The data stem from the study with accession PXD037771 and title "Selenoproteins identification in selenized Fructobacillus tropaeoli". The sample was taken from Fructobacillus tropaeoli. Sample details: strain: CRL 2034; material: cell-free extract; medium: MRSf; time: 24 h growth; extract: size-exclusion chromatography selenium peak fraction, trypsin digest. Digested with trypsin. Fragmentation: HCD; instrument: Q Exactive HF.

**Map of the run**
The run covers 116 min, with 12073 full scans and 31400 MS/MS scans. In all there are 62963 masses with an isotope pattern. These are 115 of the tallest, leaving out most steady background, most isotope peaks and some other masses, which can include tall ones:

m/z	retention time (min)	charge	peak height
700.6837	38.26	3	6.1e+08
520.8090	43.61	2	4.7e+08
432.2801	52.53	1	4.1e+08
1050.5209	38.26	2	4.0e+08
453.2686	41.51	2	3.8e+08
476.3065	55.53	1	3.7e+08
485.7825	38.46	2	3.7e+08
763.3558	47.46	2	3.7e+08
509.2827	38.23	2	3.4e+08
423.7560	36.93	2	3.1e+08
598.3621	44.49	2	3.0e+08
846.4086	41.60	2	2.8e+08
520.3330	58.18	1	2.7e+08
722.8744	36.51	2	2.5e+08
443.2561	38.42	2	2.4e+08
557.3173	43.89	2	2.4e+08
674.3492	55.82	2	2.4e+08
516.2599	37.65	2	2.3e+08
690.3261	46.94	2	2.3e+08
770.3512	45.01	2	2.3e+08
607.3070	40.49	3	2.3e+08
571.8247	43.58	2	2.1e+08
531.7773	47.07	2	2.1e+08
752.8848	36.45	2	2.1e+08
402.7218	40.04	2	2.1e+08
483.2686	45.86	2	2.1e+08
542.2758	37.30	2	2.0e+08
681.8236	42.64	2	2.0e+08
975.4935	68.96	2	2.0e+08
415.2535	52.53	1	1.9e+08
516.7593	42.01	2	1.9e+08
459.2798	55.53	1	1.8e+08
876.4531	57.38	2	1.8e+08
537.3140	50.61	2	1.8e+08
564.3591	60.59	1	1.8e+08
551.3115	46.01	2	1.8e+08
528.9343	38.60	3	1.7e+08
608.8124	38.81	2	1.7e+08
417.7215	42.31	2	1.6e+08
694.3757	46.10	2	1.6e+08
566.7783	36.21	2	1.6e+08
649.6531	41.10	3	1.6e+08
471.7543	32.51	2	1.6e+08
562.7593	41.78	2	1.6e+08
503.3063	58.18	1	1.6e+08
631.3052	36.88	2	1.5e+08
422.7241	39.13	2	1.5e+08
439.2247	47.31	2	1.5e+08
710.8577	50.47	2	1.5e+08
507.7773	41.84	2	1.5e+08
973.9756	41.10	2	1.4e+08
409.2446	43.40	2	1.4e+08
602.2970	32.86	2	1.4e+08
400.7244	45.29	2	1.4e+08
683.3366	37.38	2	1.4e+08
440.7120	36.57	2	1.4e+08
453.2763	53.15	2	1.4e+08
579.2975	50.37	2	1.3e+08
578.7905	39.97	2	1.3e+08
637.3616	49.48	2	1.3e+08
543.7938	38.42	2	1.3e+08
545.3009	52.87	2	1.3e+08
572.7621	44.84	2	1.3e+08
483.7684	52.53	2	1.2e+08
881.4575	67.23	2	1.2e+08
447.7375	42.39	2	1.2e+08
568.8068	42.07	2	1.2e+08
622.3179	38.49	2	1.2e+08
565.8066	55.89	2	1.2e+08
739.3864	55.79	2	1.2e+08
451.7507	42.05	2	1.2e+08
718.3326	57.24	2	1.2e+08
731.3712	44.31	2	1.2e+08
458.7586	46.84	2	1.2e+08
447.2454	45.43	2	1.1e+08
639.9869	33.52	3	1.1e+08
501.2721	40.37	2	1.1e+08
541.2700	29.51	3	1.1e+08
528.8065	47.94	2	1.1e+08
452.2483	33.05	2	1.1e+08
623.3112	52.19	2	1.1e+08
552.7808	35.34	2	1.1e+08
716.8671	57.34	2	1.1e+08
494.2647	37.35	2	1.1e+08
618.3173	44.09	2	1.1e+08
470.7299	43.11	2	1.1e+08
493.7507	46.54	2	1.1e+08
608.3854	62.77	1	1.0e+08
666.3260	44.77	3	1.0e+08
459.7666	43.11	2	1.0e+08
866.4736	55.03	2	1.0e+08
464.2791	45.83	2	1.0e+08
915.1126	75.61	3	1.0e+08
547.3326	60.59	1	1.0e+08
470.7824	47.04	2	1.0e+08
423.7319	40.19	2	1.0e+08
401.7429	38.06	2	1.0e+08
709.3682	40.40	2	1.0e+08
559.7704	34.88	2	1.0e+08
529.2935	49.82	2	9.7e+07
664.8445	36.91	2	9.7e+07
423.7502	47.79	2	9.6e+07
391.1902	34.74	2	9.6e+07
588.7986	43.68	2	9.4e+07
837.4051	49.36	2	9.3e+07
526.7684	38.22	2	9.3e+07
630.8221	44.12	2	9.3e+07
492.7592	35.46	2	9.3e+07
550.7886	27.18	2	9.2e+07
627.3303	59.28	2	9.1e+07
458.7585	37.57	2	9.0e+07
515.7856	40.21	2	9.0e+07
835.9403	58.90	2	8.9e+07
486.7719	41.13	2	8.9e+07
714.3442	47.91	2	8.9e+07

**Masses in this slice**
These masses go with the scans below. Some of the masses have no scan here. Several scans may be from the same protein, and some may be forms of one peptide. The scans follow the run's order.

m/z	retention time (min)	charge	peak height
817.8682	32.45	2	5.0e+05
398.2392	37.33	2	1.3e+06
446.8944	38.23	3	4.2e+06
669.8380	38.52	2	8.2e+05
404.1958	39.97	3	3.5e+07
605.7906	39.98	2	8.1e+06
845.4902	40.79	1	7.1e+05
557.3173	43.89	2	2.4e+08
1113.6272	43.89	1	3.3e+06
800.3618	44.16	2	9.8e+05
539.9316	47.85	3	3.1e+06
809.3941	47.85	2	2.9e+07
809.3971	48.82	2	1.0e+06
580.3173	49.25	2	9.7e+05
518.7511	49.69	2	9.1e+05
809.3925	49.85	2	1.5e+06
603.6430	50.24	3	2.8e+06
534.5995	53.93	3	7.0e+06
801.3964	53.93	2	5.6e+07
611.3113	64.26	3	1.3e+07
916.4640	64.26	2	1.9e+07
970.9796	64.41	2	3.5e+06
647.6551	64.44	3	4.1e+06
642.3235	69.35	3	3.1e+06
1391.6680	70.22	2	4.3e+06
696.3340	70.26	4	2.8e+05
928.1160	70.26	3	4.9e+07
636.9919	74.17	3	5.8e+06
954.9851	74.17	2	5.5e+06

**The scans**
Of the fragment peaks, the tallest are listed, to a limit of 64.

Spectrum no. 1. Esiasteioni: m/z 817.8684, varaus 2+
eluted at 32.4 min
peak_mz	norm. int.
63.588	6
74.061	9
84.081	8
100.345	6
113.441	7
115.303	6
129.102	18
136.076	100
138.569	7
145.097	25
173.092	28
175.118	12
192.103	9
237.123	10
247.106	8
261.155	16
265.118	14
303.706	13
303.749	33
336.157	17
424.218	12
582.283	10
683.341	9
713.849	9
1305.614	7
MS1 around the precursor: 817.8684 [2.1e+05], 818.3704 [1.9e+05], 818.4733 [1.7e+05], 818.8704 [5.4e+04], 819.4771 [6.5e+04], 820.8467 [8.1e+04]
Peaks accounted for:
- a1, 74.061
- K-17 immonium, 84.081
- y1-18, 129.102
- Y immonium, 136.076
- a2, 145.097
- b2, 173.092
- internal-YT-28, 237.123
- internal-YT-18, 247.106
- y2, 261.155
- internal-YT, 265.118
- b3, 336.157
- y3, 424.218
- y5, 582.283
- y6, 683.341
Suggested sequence: TAYTSNDQATSAYNK
Assignment confidence: 90%
Source protein: S1-C subfamily (FTRO_0040760, A0A3F3H1C5)

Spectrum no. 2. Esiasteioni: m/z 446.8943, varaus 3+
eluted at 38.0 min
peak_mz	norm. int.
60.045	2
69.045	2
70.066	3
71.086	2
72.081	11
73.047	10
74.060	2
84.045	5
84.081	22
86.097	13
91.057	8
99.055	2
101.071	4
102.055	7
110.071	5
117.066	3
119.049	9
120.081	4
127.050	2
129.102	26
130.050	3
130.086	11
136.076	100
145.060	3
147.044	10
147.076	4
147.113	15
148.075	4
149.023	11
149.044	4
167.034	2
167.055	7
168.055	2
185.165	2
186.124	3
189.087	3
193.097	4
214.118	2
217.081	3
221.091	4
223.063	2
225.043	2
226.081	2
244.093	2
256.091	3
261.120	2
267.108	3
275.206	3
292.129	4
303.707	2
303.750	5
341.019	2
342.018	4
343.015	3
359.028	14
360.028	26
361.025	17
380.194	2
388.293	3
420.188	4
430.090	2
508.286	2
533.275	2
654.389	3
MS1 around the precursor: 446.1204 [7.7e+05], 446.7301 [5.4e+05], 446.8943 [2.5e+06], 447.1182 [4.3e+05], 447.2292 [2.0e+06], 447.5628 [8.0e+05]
Peaks accounted for:
- S immonium, 60.045
- y1^2+, 74.060
- E-18 immonium, 84.045
- K-17 immonium, 84.081
- L/I immonium, 86.097
- E immonium, 102.055
- H immonium, 110.071
- F immonium, 120.081
- y1-18, 129.102
- y1-17, 130.086
- Y immonium, 136.076
- y1, 147.113
- a2, 193.097
- b2, 221.091
- y2, 275.206
- internal-HEL, 380.194
- y3, 388.293
- internal-HELK, 508.286
- y5, 654.389
Suggested sequence: YGSETFHELKK
Assignment confidence: 99%
Source protein: Enolase (eno, A0A3F3HFR4)

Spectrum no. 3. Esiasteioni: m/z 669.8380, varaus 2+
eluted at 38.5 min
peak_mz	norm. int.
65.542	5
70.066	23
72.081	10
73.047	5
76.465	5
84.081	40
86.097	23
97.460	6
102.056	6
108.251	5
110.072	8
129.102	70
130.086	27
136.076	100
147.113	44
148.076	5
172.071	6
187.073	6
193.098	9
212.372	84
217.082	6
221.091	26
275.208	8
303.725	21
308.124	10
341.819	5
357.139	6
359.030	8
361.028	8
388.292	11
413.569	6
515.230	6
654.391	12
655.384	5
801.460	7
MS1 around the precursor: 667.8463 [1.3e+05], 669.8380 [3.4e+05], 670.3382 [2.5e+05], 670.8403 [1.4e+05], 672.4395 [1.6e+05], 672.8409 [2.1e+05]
Same neutral mass as scan 2, at another charge. Shared peaks include scan 2's b2, y1, y2, y3 and y5.
Peaks accounted for:
- K-17 immonium, 84.081
- L/I immonium, 86.097
- E immonium, 102.056
- H immonium, 110.072
- y1-18, 129.102
- y1-17, 130.086
- Y immonium, 136.076
- y1, 147.113
- a2, 193.098
- internal-SE, 217.082
- b2, 221.091
- y2, 275.208
- b3, 308.124
- y3, 388.292
- y5, 654.391
- y6, 801.460
Suggested sequence: YGSETFHELKK
Assignment confidence: 99%
Source protein: Enolase (eno, A0A3F3HFR4)

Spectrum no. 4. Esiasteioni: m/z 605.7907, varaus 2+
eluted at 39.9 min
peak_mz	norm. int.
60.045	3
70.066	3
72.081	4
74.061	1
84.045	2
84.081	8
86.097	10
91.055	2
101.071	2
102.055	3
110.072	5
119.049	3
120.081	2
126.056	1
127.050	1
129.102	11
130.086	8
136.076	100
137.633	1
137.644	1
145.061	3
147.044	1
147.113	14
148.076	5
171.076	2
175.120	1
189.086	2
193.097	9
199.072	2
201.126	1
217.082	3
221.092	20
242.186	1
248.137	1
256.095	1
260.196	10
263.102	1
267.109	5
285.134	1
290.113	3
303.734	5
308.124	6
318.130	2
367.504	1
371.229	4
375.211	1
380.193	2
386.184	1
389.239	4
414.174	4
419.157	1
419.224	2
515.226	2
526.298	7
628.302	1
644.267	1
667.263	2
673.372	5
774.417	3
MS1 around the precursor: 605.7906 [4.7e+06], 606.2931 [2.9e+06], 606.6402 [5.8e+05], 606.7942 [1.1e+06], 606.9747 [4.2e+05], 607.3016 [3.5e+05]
Relative to scan 2, the neutral mass is about 128.09 Da lighter. The peaks in common include scan 2's b2 and y1. Moved by the same mass: scan 2's y3 to 260.196 (y2 here), y5 to 526.298 (y4 here).
Peaks accounted for:
- S immonium, 60.045
- T immonium, 74.061
- E-18 immonium, 84.045
- K-17 immonium, 84.081
- L/I immonium, 86.097
- E immonium, 102.055
- H immonium, 110.072
- F immonium, 120.081
- internal-GS-18, 127.050
- y1-18, 129.102
- y1-17, 130.086
- Y immonium, 136.076
- internal-GS, 145.061
- y1, 147.113
- internal-SE-28, 189.086
- a2, 193.097
- internal-SE-18, 199.072
- internal-SE, 217.082
- b2, 221.092
- y2-18, 242.186
- y2, 260.196
- internal-HE, 267.109
- internal-FH, 285.134
- b3-18, 290.113
- b3, 308.124
- internal-SET, 318.130
- y3-18, 371.229
- internal-HEL, 380.193
- internal-TFH, 386.184
- y3, 389.239
- internal-FHE, 414.174
- b4-18, 419.157
- internal-ETFH, 515.226
- y4, 526.298
- y5, 673.372
- y6, 774.417
Suggested sequence: YGSETFHELK
Assignment confidence: 99%
Source protein: Enolase (eno, A0A3F3HFR4)

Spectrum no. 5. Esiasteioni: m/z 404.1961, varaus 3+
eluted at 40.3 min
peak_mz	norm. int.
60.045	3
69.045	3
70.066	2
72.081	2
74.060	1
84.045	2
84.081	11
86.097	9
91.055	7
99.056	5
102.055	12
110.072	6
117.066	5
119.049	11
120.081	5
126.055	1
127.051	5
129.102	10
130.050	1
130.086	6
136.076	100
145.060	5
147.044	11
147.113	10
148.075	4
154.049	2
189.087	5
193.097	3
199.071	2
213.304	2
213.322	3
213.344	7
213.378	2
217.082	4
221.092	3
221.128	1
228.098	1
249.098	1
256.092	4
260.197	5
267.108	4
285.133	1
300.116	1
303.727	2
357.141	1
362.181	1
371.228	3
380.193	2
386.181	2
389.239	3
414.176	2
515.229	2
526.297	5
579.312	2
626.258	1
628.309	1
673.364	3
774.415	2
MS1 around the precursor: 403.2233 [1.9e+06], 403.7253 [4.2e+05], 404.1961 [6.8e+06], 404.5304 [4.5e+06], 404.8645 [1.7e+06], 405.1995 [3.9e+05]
The same neutral mass as scan 4, at another charge and at about the same time. Recurring here: scan 4's b2, y1, y2, y3, y4, y5 and y6.
Peaks accounted for:
- S immonium, 60.045
- y1^2+, 74.060
- E-18 immonium, 84.045
- K-17 immonium, 84.081
- L/I immonium, 86.097
- E immonium, 102.055
- H immonium, 110.072
- internal-GS-28, 117.066
- F immonium, 120.081
- internal-GS-18, 127.051
- y1-18, 129.102
- y1-17, 130.086
- Y immonium, 136.076
- internal-GS, 145.060
- y1, 147.113
- internal-SE-28, 189.087
- a2, 193.097
- internal-SE-18, 199.071
- internal-SE, 217.082
- b2, 221.092
- internal-HE-18, 249.098
- y2, 260.197
- internal-HE, 267.108
- internal-FH, 285.133
- internal-HEL-18, 362.181
- y3-18, 371.228
- internal-HEL, 380.193
- internal-TFH, 386.181
- y3, 389.239
- internal-FHE, 414.176
- y4, 526.297
- y5, 673.364
- y6, 774.415
Suggested sequence: YGSETFHELK
Assignment confidence: 99%
Source protein: Enolase (eno, A0A3F3HFR4)

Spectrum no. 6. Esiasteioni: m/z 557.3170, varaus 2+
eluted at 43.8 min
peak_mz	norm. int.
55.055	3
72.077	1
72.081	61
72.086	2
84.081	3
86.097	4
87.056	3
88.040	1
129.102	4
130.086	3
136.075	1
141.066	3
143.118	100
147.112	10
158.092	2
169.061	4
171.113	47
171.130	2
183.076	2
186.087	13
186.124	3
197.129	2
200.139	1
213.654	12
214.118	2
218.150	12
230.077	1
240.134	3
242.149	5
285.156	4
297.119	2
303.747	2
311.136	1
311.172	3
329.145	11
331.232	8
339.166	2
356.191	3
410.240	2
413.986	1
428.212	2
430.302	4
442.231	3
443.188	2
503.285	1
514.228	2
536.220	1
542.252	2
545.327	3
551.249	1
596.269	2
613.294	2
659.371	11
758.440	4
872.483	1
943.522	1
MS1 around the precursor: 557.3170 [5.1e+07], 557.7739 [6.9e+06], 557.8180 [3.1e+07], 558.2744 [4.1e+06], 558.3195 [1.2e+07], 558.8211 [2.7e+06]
Peaks accounted for:
- V immonium, 72.081
- K-17 immonium, 84.081
- L/I immonium, 86.097
- N immonium, 87.056
- D immonium, 88.040
- y1-18, 129.102
- y1-17, 130.086
- a2, 143.118
- y1, 147.112
- internal-AN-28, 158.092
- b2, 171.113
- internal-AN, 186.087
- internal-NV-28, 186.124
- y2-18, 200.139
- internal-NV, 214.118
- y2, 218.150
- internal-ND, 230.077
- b3, 242.149
- internal-VAN, 285.156
- internal-VND, 329.145
- y3, 331.232
- b4-17, 339.166
- b4, 356.191
- internal-VNDV, 428.212
- y4, 430.302
- internal-NDVI, 442.231
- internal-NVND, 443.188
- y5, 545.327
- y6, 659.371
- y7, 758.440
- y8, 872.483
- y9, 943.522
Suggested sequence: AVANVNDVIAK
Assignment confidence: 99%
Source protein: Enolase (eno, A0A3F3HFR4)

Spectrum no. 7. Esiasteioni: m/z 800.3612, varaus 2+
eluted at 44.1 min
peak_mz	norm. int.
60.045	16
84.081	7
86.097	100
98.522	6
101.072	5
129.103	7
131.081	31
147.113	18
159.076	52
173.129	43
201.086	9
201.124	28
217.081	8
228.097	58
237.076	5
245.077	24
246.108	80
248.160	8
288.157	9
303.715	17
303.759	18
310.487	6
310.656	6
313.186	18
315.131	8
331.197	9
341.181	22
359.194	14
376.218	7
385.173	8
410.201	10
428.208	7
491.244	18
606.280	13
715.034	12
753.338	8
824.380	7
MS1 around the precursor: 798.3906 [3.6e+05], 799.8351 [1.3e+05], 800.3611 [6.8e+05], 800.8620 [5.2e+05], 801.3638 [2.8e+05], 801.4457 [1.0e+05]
Peaks accounted for:
- a1, 60.045
- K-17 immonium, 84.081
- L/I immonium, 86.097
- Q immonium, 101.072
- y1-18, 129.103
- a2, 131.081
- y1, 147.113
- b2, 159.076
- internal-SL-28, 173.129
- internal-SL, 201.124
- b3-18, 228.097
- b3, 246.108
- y2, 248.160
- internal-SLS, 288.157
- a4, 331.197
- b4-18, 341.181
- b4, 359.194
- y3, 376.218
- b5-18, 428.208
- y4, 491.244
- y5, 606.280
- y6, 753.338
- y7, 824.380
Suggested sequence: SASLSDGASAFDDQTK
Assignment confidence: 99%
Source protein: S1-C subfamily (FTRO_0040760, A0A3F3H1C5)

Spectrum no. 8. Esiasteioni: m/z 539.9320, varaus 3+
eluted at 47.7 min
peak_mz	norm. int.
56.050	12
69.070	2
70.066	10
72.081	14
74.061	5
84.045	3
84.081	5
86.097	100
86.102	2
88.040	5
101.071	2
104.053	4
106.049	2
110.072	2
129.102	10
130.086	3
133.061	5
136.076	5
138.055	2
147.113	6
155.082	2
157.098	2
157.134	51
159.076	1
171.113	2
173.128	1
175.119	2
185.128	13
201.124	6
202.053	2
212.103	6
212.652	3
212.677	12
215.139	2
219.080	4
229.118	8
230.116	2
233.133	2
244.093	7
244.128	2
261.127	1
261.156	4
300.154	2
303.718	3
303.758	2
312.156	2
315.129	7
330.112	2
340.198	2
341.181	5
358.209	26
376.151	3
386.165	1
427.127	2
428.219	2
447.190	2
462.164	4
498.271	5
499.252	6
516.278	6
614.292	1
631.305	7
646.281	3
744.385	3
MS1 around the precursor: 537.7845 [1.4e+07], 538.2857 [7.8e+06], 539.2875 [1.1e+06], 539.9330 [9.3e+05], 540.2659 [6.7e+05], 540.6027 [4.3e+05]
Peaks accounted for:
- P immonium, 70.066
- y1^2+, 74.061
- Q-17 immonium, 84.045
- K-17 immonium, 84.081
- L/I immonium, 86.097
- D immonium, 88.040
- Q immonium, 101.071
- M immonium, 104.053
- y1-18, 129.102
- y1-17, 130.086
- y1, 147.113
- a2, 157.134
- internal-GT, 159.076
- b2, 185.128
- internal-ID-28, 201.124
- internal-PN, 212.103
- internal-AM[+15.9949], 219.080
- internal-ID, 229.118
- internal-M[+15.9949]I-28, 233.133
- internal-DQ, 244.093
- y2-17, 244.128
- internal-M[+15.9949]I, 261.127
- y2, 261.156
- b3, 300.154
- internal-DQA, 315.129
- y3-18, 340.198
- y3-17, 341.181
- y3, 358.209
- internal-M[+15.9949]ID, 376.151
- b4, 428.219
- internal-AM[+15.9949]ID, 447.190
- internal-DQAM[+15.9949], 462.164
- y5-18, 498.271
- b5, 499.252
- y5, 516.278
- y6, 631.305
- b6, 646.281
- y7, 744.385
Suggested sequence: AIDQAM[+15.9949]IDLDGTPNK
Assignment confidence: 99%
Source protein: Enolase (eno, A0A3F3HFR4)

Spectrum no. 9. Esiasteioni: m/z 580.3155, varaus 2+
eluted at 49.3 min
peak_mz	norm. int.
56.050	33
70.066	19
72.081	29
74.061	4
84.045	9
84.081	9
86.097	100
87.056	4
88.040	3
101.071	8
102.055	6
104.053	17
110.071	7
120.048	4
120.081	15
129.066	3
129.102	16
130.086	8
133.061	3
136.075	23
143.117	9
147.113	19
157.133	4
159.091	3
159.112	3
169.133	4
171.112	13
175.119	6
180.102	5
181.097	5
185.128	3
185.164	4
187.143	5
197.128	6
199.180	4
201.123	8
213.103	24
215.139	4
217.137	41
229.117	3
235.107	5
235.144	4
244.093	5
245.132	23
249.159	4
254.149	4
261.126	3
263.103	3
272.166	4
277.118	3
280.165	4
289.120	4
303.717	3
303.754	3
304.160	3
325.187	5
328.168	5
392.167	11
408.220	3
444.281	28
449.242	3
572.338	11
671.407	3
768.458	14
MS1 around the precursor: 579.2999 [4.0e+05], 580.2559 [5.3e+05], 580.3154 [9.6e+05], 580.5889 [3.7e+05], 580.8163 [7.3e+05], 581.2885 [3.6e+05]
Peaks accounted for:
- P immonium, 70.066
- V immonium, 72.081
- K-17 immonium, 84.081
- L/I immonium, 86.097
- internal-GA-28, 101.071
- M immonium, 104.053
- internal-GA, 129.066
- y1-18, 129.102
- y1-17, 130.086
- y1, 147.113
- internal-PV-28, 169.133
- internal-PV, 197.128
- internal-SI, 201.123
- a2, 217.137
- b2, 245.132
- y5-18^2+, 249.159
- internal-PVG, 254.149
- internal-IM[+15.9949], 261.126
- internal-PVGA, 325.187
- b3-64, 328.168
- b3, 392.167
- y4, 444.281
- y9-18^2+, 449.242
- y6, 572.338
- y7, 671.407
- y8, 768.458
Suggested sequence: MIM[+15.9949]PVGAPSIK
Assignment confidence: 90%
Other contenders: M[+15.9949]IMPVGAPSIK, probability 5%
Source protein: Enolase (eno, A0A3F3HFR4)

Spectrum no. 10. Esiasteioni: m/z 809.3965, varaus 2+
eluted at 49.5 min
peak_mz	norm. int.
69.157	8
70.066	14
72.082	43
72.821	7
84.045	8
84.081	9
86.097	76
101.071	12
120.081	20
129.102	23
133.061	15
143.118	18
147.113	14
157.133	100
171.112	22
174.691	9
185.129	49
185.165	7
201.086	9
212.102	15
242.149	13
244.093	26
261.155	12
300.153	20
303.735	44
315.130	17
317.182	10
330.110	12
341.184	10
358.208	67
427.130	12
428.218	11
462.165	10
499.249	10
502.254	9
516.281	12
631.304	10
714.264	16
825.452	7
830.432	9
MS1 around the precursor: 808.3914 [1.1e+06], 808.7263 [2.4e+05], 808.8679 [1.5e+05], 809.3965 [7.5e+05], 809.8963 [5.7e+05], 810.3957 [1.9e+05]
Same neutral mass as scan 8, in a different charge state, but 2 min later. Shared peaks include scan 8's b3, b4, b5, y1, y2, y3, y5 and y6.
Peaks accounted for:
- P immonium, 70.066
- Q-17 immonium, 84.045
- K-17 immonium, 84.081
- L/I immonium, 86.097
- Q immonium, 101.071
- y1-18, 129.102
- y1, 147.113
- a2, 157.133
- b2, 185.129
- internal-PN, 212.102
- internal-DQ, 244.093
- y2, 261.155
- b3, 300.153
- internal-DQA, 315.130
- y3-17, 341.184
- y3, 358.208
- b4, 428.218
- internal-DQAM[+15.9949], 462.165
- b5, 499.249
- y5, 516.281
- y6, 631.304
Suggested sequence: AIDQAM[+15.9949]IDLDGTPNK
Assignment confidence: 99%
Source protein: Enolase (eno, A0A3F3HFR4)

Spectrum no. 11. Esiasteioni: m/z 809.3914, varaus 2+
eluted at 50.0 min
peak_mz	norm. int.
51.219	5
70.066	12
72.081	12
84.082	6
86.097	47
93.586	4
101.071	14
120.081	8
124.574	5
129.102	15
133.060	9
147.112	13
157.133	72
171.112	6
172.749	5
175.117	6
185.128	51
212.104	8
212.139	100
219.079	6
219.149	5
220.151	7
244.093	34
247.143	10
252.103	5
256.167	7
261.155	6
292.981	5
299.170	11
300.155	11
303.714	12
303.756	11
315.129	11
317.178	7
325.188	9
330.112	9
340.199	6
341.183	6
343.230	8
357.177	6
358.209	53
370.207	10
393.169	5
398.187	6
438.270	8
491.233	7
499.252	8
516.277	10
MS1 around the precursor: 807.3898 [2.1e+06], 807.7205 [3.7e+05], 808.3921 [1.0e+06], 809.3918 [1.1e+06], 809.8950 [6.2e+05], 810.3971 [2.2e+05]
Same neutral mass as scan 8, in a different charge state, but 2 min later. The peaks in common include that scan's b2, b3, b5, y1, y2, y3 and y5.
Peaks accounted for:
- P immonium, 70.066
- K-17 immonium, 84.082
- L/I immonium, 86.097
- Q immonium, 101.071
- y1-18, 129.102
- y1, 147.112
- a2, 157.133
- b2, 185.128
- internal-PN, 212.104
- internal-AM[+15.9949], 219.079
- internal-DQ, 244.093
- y2, 261.155
- b3, 300.155
- internal-DQA, 315.129
- y3-18, 340.199
- y3-17, 341.183
- internal-IDQ, 357.177
- y3, 358.209
- b5, 499.252
- y5, 516.277
Suggested sequence: AIDQAM[+15.9949]IDLDGTPNK
Assignment confidence: 99%
Source protein: Enolase (eno, A0A3F3HFR4)

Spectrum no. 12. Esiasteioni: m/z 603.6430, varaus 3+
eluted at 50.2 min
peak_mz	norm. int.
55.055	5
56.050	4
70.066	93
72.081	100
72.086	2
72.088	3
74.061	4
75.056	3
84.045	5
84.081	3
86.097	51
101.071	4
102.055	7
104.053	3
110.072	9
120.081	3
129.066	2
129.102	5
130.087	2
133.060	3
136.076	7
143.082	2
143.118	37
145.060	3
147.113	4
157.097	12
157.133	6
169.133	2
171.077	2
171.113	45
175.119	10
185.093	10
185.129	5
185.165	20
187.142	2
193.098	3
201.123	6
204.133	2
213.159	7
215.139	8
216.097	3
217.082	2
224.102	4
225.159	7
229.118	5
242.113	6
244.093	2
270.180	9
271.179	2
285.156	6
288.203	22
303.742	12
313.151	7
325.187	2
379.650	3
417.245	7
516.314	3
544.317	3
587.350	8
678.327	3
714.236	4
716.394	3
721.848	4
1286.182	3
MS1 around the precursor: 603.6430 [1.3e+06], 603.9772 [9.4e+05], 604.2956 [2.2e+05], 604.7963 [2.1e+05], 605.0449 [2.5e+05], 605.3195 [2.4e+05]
Peaks accounted for:
- P immonium, 70.066
- V immonium, 72.081
- T immonium, 74.061
- E-18 immonium, 84.045
- L/I immonium, 86.097
- internal-GA-28, 101.071
- E immonium, 102.055
- H immonium, 110.072
- internal-GA, 129.066
- a2, 143.118
- internal-SG, 145.060
- internal-PS-28, 157.097
- b2, 171.113
- y1, 175.119
- internal-PS, 185.093
- internal-IV-28, 185.165
- internal-VE-28, 201.123
- internal-IV, 213.159
- internal-SGA, 216.097
- internal-PSG-18, 224.102
- internal-VE, 229.118
- internal-PSG, 242.113
- b3, 270.180
- y2-17, 271.179
- y2, 288.203
- internal-PSGA, 313.151
- y3, 417.245
- y4, 516.314
- y5, 587.350
- y13^2+, 678.327
- y6, 716.394
- y14^2+, 721.848
Suggested sequence: GIVPSGASTGEHEAVELR
Assignment confidence: 99%
Source protein: Enolase (eno, A0A3F3HFR4)

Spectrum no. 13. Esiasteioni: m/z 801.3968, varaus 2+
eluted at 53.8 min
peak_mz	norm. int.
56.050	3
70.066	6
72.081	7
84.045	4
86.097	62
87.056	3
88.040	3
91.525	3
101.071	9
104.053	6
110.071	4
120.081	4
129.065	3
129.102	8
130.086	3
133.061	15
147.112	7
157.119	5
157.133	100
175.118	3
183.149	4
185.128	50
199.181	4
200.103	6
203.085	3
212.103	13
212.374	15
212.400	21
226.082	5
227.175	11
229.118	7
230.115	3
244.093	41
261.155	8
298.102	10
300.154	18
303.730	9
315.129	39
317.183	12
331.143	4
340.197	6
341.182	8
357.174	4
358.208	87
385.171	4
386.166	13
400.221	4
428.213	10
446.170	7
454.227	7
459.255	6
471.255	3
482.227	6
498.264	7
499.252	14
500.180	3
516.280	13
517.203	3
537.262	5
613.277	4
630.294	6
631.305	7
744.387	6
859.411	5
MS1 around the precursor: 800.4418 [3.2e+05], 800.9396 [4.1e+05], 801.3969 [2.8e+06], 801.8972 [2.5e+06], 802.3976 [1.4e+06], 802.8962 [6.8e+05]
Against scan 11, this peptide measures about 15.99 Da lighter. The peaks in common include scan 11's b2, b3, b5, y1, y2, y3 and y5.
Peaks accounted for:
- P immonium, 70.066
- Q-17 immonium, 84.045
- L/I immonium, 86.097
- N immonium, 87.056
- D immonium, 88.040
- Q immonium, 101.071
- M immonium, 104.053
- y1-18, 129.102
- y1-17, 130.086
- y1, 147.112
- a2, 157.133
- b2, 185.128
- internal-QA, 200.103
- internal-AM, 203.085
- internal-PN, 212.103
- internal-ID, 229.118
- internal-DQ, 244.093
- y2, 261.155
- b3, 300.154
- internal-DQA, 315.129
- internal-QAM, 331.143
- y3-18, 340.197
- y3-17, 341.182
- internal-IDQ, 357.174
- y3, 358.208
- a4, 400.221
- b4, 428.213
- internal-DQAM, 446.170
- y4, 459.255
- a5, 471.255
- b5-17, 482.227
- y5-18, 498.264
- b5, 499.252
- y5, 516.280
- b6, 630.294
- y6, 631.305
- y7, 744.387
- y8, 859.411
Suggested sequence: AIDQAMIDLDGTPNK
Assignment confidence: 99%
Source protein: Enolase (eno, A0A3F3HFR4)

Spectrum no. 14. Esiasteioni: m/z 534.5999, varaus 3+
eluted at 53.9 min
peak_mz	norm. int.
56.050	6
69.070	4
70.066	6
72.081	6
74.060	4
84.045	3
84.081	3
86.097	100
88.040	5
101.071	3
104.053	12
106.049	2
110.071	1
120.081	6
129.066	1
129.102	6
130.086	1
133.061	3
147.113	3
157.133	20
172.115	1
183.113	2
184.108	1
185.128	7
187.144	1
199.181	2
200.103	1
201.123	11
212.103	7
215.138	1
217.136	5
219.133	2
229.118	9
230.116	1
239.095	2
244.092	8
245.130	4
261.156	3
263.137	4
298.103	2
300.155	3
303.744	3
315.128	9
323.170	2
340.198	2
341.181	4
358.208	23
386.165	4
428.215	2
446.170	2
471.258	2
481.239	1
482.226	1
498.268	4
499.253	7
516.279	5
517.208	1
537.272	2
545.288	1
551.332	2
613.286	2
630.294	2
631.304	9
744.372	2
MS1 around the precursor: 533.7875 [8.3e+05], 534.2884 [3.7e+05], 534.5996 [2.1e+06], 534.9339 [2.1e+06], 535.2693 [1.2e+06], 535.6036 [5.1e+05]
Same neutral mass as scan 13, in a different charge state and at about the same time. Shared peaks include that scan's b4, b5, b6, y1, y2, y3, y5 and y6.
Peaks accounted for:
- P immonium, 70.066
- y1^2+, 74.060
- Q-17 immonium, 84.045
- K-17 immonium, 84.081
- L/I immonium, 86.097
- D immonium, 88.040
- Q immonium, 101.071
- M immonium, 104.053
- y1-18, 129.102
- y1-17, 130.086
- y1, 147.113
- a2, 157.133
- internal-PN-28, 184.108
- b2, 185.128
- internal-QA, 200.103
- internal-ID-28, 201.123
- internal-PN, 212.103
- internal-MI-28, 217.136
- internal-ID, 229.118
- internal-DQ, 244.092
- internal-MI, 245.130
- y2, 261.156
- b3, 300.155
- internal-DQA, 315.128
- y3-18, 340.198
- y3-17, 341.181
- y3, 358.208
- b4, 428.215
- internal-DQAM, 446.170
- a5, 471.258
- b5-18, 481.239
- b5-17, 482.226
- y5-18, 498.268
- b5, 499.253
- y5, 516.279
- b6, 630.294
- y6, 631.304
Suggested sequence: AIDQAMIDLDGTPNK
Assignment confidence: 99%
Source protein: Enolase (eno, A0A3F3HFR4)

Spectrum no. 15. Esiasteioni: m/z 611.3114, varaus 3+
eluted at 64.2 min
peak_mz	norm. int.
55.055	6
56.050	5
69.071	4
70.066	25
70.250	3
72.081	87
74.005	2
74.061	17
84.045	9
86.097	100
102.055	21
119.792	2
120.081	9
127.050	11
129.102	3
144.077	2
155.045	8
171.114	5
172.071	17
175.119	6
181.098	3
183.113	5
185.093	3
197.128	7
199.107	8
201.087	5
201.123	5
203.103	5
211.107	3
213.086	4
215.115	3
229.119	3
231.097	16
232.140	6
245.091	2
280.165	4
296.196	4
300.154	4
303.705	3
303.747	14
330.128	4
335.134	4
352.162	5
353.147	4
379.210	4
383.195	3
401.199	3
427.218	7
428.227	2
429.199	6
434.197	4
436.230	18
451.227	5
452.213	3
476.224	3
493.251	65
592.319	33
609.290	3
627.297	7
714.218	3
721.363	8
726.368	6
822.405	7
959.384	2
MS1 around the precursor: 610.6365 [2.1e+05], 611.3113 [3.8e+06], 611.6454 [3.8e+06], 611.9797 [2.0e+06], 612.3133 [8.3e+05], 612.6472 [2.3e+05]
Peaks accounted for:
- P immonium, 70.066
- V immonium, 72.081
- T immonium, 74.061
- E-18 immonium, 84.045
- L/I immonium, 86.097
- E immonium, 102.055
- F immonium, 120.081
- a2, 144.077
- b2-17, 155.045
- internal-PT-28, 171.114
- b2, 172.071
- y1, 175.119
- internal-PT-18, 181.098
- internal-TV-18, 183.113
- internal-PT, 199.107
- internal-EA, 201.087
- internal-TV, 201.123
- internal-TE-28, 203.103
- internal-VE-18, 211.107
- internal-TE-18, 213.086
- y2-17, 215.115
- internal-VE, 229.119
- internal-TE, 231.097
- y2, 232.140
- internal-VEA, 300.154
- internal-EAE, 330.128
- b4-18, 352.162
- b4-17, 353.147
- y3, 379.210
- internal-PTVE, 427.218
- internal-VEAE, 429.199
- y4, 436.230
- b5-18, 451.227
- b5-17, 452.213
- y5-17, 476.224
- y5, 493.251
- y6, 592.319
- internal-PTVEAE, 627.297
- y7, 721.363
- y8, 822.405
Suggested sequence: GNPTVEAEVITEVGGFGR
Assignment confidence: 99%
Source protein: Enolase (eno, A0A3F3HFR4)

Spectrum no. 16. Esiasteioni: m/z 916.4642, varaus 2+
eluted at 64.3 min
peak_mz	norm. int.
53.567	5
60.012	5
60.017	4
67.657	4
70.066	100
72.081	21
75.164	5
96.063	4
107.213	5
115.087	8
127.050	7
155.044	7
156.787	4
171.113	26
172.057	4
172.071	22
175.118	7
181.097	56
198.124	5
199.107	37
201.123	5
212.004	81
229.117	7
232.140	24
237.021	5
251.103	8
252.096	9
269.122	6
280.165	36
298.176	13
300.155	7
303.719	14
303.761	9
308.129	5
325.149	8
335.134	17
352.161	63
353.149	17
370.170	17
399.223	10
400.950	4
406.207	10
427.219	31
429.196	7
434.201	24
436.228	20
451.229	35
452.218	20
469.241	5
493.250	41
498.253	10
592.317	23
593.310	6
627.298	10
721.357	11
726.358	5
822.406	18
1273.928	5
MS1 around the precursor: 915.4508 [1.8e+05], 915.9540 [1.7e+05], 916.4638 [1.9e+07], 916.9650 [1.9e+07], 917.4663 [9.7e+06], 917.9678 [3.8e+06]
Same neutral mass as scan 15, in a different charge state and at about the same time. The peaks in common include scan 15's b2, y1, y2, y4, y5, y6, y7 and y8.
Peaks accounted for:
- P immonium, 70.066
- V immonium, 72.081
- b2-17, 155.044
- internal-PT-28, 171.113
- b2, 172.071
- y1, 175.118
- internal-PT-18, 181.097
- internal-PT, 199.107
- internal-TV, 201.123
- internal-VE, 229.117
- y2, 232.140
- b3-17, 252.096
- b3, 269.122
- internal-PTV-18, 280.165
- internal-PTV, 298.176
- internal-VEA, 300.155
- b4-18, 352.161
- b4, 370.170
- internal-PTVE, 427.219
- internal-VEAE, 429.196
- y4, 436.228
- b5-18, 451.229
- b5, 469.241
- y5, 493.250
- internal-PTVEA, 498.253
- y6, 592.317
- internal-PTVEAE, 627.298
- y7, 721.357
- y8, 822.406
Suggested sequence: GNPTVEAEVITEVGGFGR
Assignment confidence: 99%
Source protein: Enolase (eno, A0A3F3HFR4)

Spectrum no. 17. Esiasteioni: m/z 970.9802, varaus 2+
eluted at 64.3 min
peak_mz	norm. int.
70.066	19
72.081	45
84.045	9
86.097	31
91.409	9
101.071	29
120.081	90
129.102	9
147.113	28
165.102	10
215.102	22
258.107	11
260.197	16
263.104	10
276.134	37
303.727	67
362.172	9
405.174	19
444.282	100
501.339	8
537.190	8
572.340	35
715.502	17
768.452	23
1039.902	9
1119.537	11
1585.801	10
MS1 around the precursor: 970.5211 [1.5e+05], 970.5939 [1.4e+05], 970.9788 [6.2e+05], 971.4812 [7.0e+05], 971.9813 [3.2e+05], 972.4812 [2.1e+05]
Compared with scan 9, the neutral mass is about 781.33 Da heavier. Shared peaks include that scan's y1, y4 and y6.
Peaks accounted for:
- P immonium, 70.066
- V immonium, 72.081
- E-18 immonium, 84.045
- L/I immonium, 86.097
- Q immonium, 101.071
- F immonium, 120.081
- y1-18, 129.102
- y1, 147.113
- b2, 215.102
- internal-QE, 258.107
- y2, 260.197
- internal-DF, 263.104
- internal-FQ, 276.134
- b3, 362.172
- internal-FQE, 405.174
- y4, 444.282
- y6, 572.340
Suggested sequence: VDFQEFM[+15.9949]IM[+15.9949]PVGAPSIK
Assignment confidence: 90%
Source protein: Enolase (eno, A0A3F3HFR4)

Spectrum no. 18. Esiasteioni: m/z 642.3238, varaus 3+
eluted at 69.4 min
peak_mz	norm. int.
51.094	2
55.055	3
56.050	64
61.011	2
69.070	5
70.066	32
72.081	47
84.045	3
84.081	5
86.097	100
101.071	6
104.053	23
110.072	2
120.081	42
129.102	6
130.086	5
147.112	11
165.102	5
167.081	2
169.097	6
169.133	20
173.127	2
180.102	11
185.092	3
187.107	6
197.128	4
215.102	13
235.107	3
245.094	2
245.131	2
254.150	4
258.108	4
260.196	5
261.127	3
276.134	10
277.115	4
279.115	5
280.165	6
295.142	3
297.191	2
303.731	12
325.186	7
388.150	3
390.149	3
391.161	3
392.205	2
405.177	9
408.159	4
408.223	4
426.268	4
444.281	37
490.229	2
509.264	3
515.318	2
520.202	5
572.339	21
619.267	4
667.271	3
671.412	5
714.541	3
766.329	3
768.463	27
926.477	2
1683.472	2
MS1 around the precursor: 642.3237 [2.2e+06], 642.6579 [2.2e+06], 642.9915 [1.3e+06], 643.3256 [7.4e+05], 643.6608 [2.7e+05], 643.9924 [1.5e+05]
Compared with scan 17, the neutral mass is about 16.00 Da lighter. The peaks in common include that scan's b2, y1, y2, y4 and y6.
Peaks accounted for:
- P immonium, 70.066
- V immonium, 72.081
- E-18 immonium, 84.045
- K-17 immonium, 84.081
- L/I immonium, 86.097
- Q immonium, 101.071
- M immonium, 104.053
- F immonium, 120.081
- y1-18, 129.102
- y1-17, 130.086
- y1, 147.112
- internal-PS-18, 167.081
- internal-AP, 169.097
- internal-PV-28, 169.133
- internal-PS, 185.092
- a2, 187.107
- internal-PV, 197.128
- b2, 215.102
- internal-IM, 245.131
- internal-PVG, 254.150
- internal-QE, 258.108
- y2, 260.196
- internal-M[+15.9949]I, 261.127
- internal-FQ, 276.134
- internal-EF, 277.115
- internal-PVGA, 325.186
- internal-DFQ, 391.161
- internal-FQE, 405.177
- y4-18, 426.268
- y4, 444.281
- b4, 490.229
- y5, 515.318
- internal-DFQE, 520.202
- y6, 572.339
- b5, 619.267
- y7, 671.412
- y8, 768.463
Suggested sequence: VDFQEFM[+15.9949]IMPVGAPSIK
Assignment confidence: 50%
Other contenders: VDFQEFMIM[+15.9949]PVGAPSIK, probability 45%
Source protein: Enolase (eno, A0A3F3HFR4)

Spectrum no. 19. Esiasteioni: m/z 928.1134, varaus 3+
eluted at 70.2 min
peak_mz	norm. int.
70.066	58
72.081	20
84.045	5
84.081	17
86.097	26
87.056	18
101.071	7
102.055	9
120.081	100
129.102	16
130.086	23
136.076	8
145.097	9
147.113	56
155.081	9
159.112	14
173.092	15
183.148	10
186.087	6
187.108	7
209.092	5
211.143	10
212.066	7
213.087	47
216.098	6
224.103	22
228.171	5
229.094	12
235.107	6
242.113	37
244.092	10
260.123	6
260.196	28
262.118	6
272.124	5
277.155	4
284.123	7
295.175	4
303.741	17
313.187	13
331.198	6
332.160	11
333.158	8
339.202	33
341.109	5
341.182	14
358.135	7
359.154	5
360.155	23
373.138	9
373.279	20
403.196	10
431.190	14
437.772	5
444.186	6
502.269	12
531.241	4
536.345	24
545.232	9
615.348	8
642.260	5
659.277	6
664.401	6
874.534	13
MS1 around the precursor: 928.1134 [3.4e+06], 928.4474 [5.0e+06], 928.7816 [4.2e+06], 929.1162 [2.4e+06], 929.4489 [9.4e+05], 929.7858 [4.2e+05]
Peaks accounted for:
- P immonium, 70.066
- V immonium, 72.081
- E-18 immonium, 84.045
- K-17 immonium, 84.081
- L/I immonium, 86.097
- N immonium, 87.056
- Q immonium, 101.071
- E immonium, 102.055
- F immonium, 120.081
- y1-18, 129.102
- y1-17, 130.086
- Y immonium, 136.076
- a2, 145.097
- y1, 147.113
- b2-18, 155.081
- internal-SV-28, 159.112
- b2, 173.092
- internal-PL-28, 183.148
- internal-AN, 186.087
- internal-SV, 187.108
- internal-PL, 211.143
- internal-PD, 213.087
- internal-NE-28, 216.098
- internal-NN, 229.094
- b3-18, 242.113
- internal-NE, 244.092
- b3, 260.123
- y2, 260.196
- internal-GGF, 262.118
- internal-VGD, 272.124
- internal-YL, 277.155
- internal-APD, 284.123
- internal-PLQ, 339.202
- b4-18, 341.182
- internal-NNE, 358.135
- internal-SVGD, 359.154
- internal-PDF, 360.155
- y3, 373.279
- internal-FAPD, 431.190
- y7^2+, 437.772
- b6, 531.241
- y4, 536.345
- internal-PDFAN, 545.232
- internal-PLQYL, 615.348
- internal-PDFANN, 659.277
- y5, 664.401
- y7, 874.534
Suggested sequence: ATSVGDEGGFAPDFANNEEPLQYLIK
Assignment confidence: 90%
Source protein: Enolase (eno, A0A3F3HFR4)

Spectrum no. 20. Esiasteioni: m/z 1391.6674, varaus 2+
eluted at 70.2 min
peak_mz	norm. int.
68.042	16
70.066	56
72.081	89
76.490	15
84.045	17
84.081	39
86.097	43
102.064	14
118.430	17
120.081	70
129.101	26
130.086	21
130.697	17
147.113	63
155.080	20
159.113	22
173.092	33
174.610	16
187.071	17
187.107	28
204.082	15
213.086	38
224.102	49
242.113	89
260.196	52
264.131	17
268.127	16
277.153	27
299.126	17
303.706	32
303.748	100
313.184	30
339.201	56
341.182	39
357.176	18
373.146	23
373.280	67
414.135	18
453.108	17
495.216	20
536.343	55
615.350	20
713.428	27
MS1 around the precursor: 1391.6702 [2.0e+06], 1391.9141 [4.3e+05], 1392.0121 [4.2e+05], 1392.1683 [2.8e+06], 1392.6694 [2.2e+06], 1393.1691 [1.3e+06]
Same neutral mass as scan 19, at another charge and at about the same time. Shared peaks include that scan's b2, y1, y2, y3 and y4.
Peaks accounted for:
- P immonium, 70.066
- V immonium, 72.081
- E-18 immonium, 84.045
- K-17 immonium, 84.081
- L/I immonium, 86.097
- F immonium, 120.081
- y1-18, 129.101
- y1-17, 130.086
- y1, 147.113
- b2-18, 155.080
- internal-SV-28, 159.113
- b2, 173.092
- internal-EG, 187.071
- internal-SV, 187.107
- internal-PD, 213.086
- b3-18, 242.113
- y2, 260.196
- internal-YL, 277.153
- internal-PLQ, 339.201
- b4-18, 341.182
- y3, 373.280
- y4, 536.343
- internal-PLQYL, 615.350
Suggested sequence: ATSVGDEGGFAPDFANNEEPLQYLIK
Assignment confidence: 60%
Other contenders: anything else, probability 40%
Source protein: Enolase (eno, A0A3F3HFR4), if the peptide is right

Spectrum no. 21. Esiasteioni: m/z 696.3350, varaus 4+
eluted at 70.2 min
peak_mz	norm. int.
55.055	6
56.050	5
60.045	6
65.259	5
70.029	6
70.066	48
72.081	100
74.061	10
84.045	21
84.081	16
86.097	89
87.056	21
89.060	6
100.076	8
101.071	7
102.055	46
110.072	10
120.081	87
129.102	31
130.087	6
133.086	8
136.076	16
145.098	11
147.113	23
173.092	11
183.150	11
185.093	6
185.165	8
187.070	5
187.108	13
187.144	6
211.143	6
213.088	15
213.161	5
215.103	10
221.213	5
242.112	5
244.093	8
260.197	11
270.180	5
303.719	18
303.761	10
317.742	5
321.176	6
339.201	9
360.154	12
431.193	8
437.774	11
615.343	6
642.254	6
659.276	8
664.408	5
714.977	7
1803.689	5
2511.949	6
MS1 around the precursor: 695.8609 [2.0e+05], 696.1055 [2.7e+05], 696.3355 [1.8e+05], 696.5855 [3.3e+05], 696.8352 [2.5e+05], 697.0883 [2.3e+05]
Same neutral mass as scan 19, at another charge and at about the same time. Recurring here: scan 19's b2, y1, y2, y5 and y7^2+.
Peaks accounted for:
- S immonium, 60.045
- P immonium, 70.066
- V immonium, 72.081
- y1^2+, 74.061
- E-18 immonium, 84.045
- K-17 immonium, 84.081
- L/I immonium, 86.097
- N immonium, 87.056
- Q immonium, 101.071
- E immonium, 102.055
- F immonium, 120.081
- y1-18, 129.102
- y1-17, 130.087
- Y immonium, 136.076
- a2, 145.098
- y1, 147.113
- b2, 173.092
- internal-PL-28, 183.150
- internal-PD-28, 185.093
- internal-EG, 187.070
- internal-SV, 187.108
- y3^2+, 187.144
- internal-PL, 211.143
- internal-PD, 213.088
- b3-18, 242.112
- internal-NE, 244.093
- y2, 260.197
- internal-PLQ, 339.201
- internal-PDF, 360.154
- internal-FAPD, 431.193
- y7^2+, 437.774
- internal-PDFANN, 659.276
- y5, 664.408
Suggested sequence: ATSVGDEGGFAPDFANNEEPLQYLIK
Assignment confidence: 60%
Other contenders: anything else, probability 40%
Source protein: Enolase (eno, A0A3F3HFR4), if the peptide is right

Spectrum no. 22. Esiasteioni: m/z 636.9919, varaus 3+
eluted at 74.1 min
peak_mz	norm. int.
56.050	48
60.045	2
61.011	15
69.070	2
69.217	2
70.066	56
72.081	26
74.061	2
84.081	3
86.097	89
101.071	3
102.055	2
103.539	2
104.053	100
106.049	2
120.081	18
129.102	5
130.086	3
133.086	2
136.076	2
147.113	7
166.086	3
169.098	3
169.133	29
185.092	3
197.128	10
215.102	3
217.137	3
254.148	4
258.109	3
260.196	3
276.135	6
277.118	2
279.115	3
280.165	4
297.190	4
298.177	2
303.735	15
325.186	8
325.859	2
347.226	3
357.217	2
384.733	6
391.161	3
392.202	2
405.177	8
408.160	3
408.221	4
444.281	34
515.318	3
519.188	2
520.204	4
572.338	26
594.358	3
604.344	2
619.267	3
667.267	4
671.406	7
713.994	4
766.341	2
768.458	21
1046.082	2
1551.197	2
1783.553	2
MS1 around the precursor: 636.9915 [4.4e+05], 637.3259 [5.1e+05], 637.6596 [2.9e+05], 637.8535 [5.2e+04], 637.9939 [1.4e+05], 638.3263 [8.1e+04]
Relative to scan 17, the neutral mass is about 31.99 Da lighter. Recurring here: scan 17's b2, y1, y2, y4 and y6.
Peaks accounted for:
- S immonium, 60.045
- P immonium, 70.066
- V immonium, 72.081
- y1^2+, 74.061
- K-17 immonium, 84.081
- L/I immonium, 86.097
- Q immonium, 101.071
- E immonium, 102.055
- M immonium, 104.053
- F immonium, 120.081
- y1-18, 129.102
- y1-17, 130.086
- y1, 147.113
- internal-AP, 169.098
- internal-PV-28, 169.133
- internal-PS, 185.092
- internal-PV, 197.128
- b2, 215.102
- internal-PVG, 254.148
- internal-QE, 258.109
- y2, 260.196
- internal-FQ, 276.135
- internal-EF, 277.118
- internal-FM, 279.115
- internal-PSI-18, 280.165
- internal-PSI, 298.177
- internal-PVGA, 325.186
- y3, 347.226
- y8^2+, 384.733
- internal-DFQ, 391.161
- internal-FMI, 392.202
- internal-FQE, 405.177
- internal-EFM, 408.160
- y4, 444.281
- y5, 515.318
- internal-DFQE, 520.204
- y6, 572.338
- b5, 619.267
- y7, 671.406
- b6, 766.341
- y8, 768.458
Suggested sequence: VDFQEFMIMPVGAPSIK
Assignment confidence: 99%
Source protein: Enolase (eno, A0A3F3HFR4)

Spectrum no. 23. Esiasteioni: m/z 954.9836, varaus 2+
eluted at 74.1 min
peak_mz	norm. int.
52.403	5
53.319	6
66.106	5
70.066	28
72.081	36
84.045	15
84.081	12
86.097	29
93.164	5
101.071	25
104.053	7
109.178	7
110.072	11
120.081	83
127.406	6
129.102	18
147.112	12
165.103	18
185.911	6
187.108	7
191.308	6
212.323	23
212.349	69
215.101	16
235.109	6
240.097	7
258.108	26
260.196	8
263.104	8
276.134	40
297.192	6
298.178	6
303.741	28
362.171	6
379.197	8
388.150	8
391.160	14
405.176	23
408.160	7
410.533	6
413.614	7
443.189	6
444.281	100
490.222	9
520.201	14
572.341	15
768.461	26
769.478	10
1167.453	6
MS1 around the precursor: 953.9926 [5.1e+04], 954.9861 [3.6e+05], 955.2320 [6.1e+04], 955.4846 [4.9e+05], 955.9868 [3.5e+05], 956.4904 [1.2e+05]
Same neutral mass as scan 22, at another charge and at about the same time. The peaks in common include scan 22's b2, y1, y2, y4, y6 and y8.
Peaks accounted for:
- P immonium, 70.066
- V immonium, 72.081
- E-18 immonium, 84.045
- K-17 immonium, 84.081
- L/I immonium, 86.097
- Q immonium, 101.071
- M immonium, 104.053
- F immonium, 120.081
- y1-18, 129.102
- y1, 147.112
- a2, 187.108
- b2, 215.101
- internal-DF-28, 235.109
- internal-QE-18, 240.097
- internal-QE, 258.108
- y2, 260.196
- internal-DF, 263.104
- internal-FQ, 276.134
- internal-PSI, 298.178
- b3, 362.171
- internal-DFQ, 391.160
- internal-FQE, 405.176
- internal-EFM, 408.160
- y4, 444.281
- b4, 490.222
- internal-DFQE, 520.201
- y6, 572.341
- y8, 768.461
Suggested sequence: VDFQEFMIMPVGAPSIK
Assignment confidence: 99%
Source protein: Enolase (eno, A0A3F3HFR4)

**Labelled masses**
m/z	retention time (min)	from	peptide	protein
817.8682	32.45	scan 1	TAYTSNDQATSAYNK	S1-C subfamily (A0A3F3H1C5)
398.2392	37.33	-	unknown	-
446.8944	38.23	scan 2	YGSETFHELKK	eno
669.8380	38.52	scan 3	YGSETFHELKK	eno
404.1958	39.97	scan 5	YGSETFHELK	eno
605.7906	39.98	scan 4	YGSETFHELK	eno
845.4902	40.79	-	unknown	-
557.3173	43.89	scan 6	AVANVNDVIAK	eno
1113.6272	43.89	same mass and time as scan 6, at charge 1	AVANVNDVIAK	eno
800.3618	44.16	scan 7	SASLSDGASAFDDQTK	S1-C subfamily (A0A3F3H1C5)
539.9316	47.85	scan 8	AIDQAM[+15.9949]IDLDGTPNK	eno
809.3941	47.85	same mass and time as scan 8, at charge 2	AIDQAM[+15.9949]IDLDGTPNK	eno
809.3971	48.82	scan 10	AIDQAM[+15.9949]IDLDGTPNK	eno
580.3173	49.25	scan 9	MIM[+15.9949]PVGAPSIK (site uncertain)	eno
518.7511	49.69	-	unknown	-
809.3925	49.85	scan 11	AIDQAM[+15.9949]IDLDGTPNK	eno
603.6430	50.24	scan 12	GIVPSGASTGEHEAVELR	eno
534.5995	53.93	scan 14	AIDQAMIDLDGTPNK	eno
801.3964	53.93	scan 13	AIDQAMIDLDGTPNK	eno
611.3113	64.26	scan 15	GNPTVEAEVITEVGGFGR	eno
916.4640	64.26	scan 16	GNPTVEAEVITEVGGFGR	eno
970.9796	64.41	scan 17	VDFQEFM[+15.9949]IM[+15.9949]PVGAPSIK	eno
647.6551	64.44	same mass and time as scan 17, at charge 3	VDFQEFM[+15.9949]IM[+15.9949]PVGAPSIK	eno
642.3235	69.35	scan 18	VDFQEFM[+15.9949]IMPVGAPSIK (site uncertain)	eno
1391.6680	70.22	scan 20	ATSVGDEGGFAPDFANNEEPLQYLIK (uncertain)	eno, if the peptide is right
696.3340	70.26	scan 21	ATSVGDEGGFAPDFANNEEPLQYLIK (uncertain)	eno, if the peptide is right
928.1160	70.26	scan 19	ATSVGDEGGFAPDFANNEEPLQYLIK	eno
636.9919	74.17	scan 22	VDFQEFMIMPVGAPSIK	eno
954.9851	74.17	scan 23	VDFQEFMIMPVGAPSIK	eno

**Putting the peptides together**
- Scans 1 and 7: 2 peptides of S1-C subfamily (FTRO_0040760, A0A3F3H1C5). These scans cover residues 55-69 and 83-98 of its 285 residues.
- Scans 2, 3, 4, 5, 6, 8, 9, 10, 11, 12, 13, 14, 15, 16, 17, 18, 19, 22 and 23: 9 peptides of Enolase (eno, A0A3F3HFR4). These scans cover residues 17-52, 67-77, 90-104, 161-177, 182-192 and 200-225 of its 441 residues. Scans 20 and 21 may belong here too.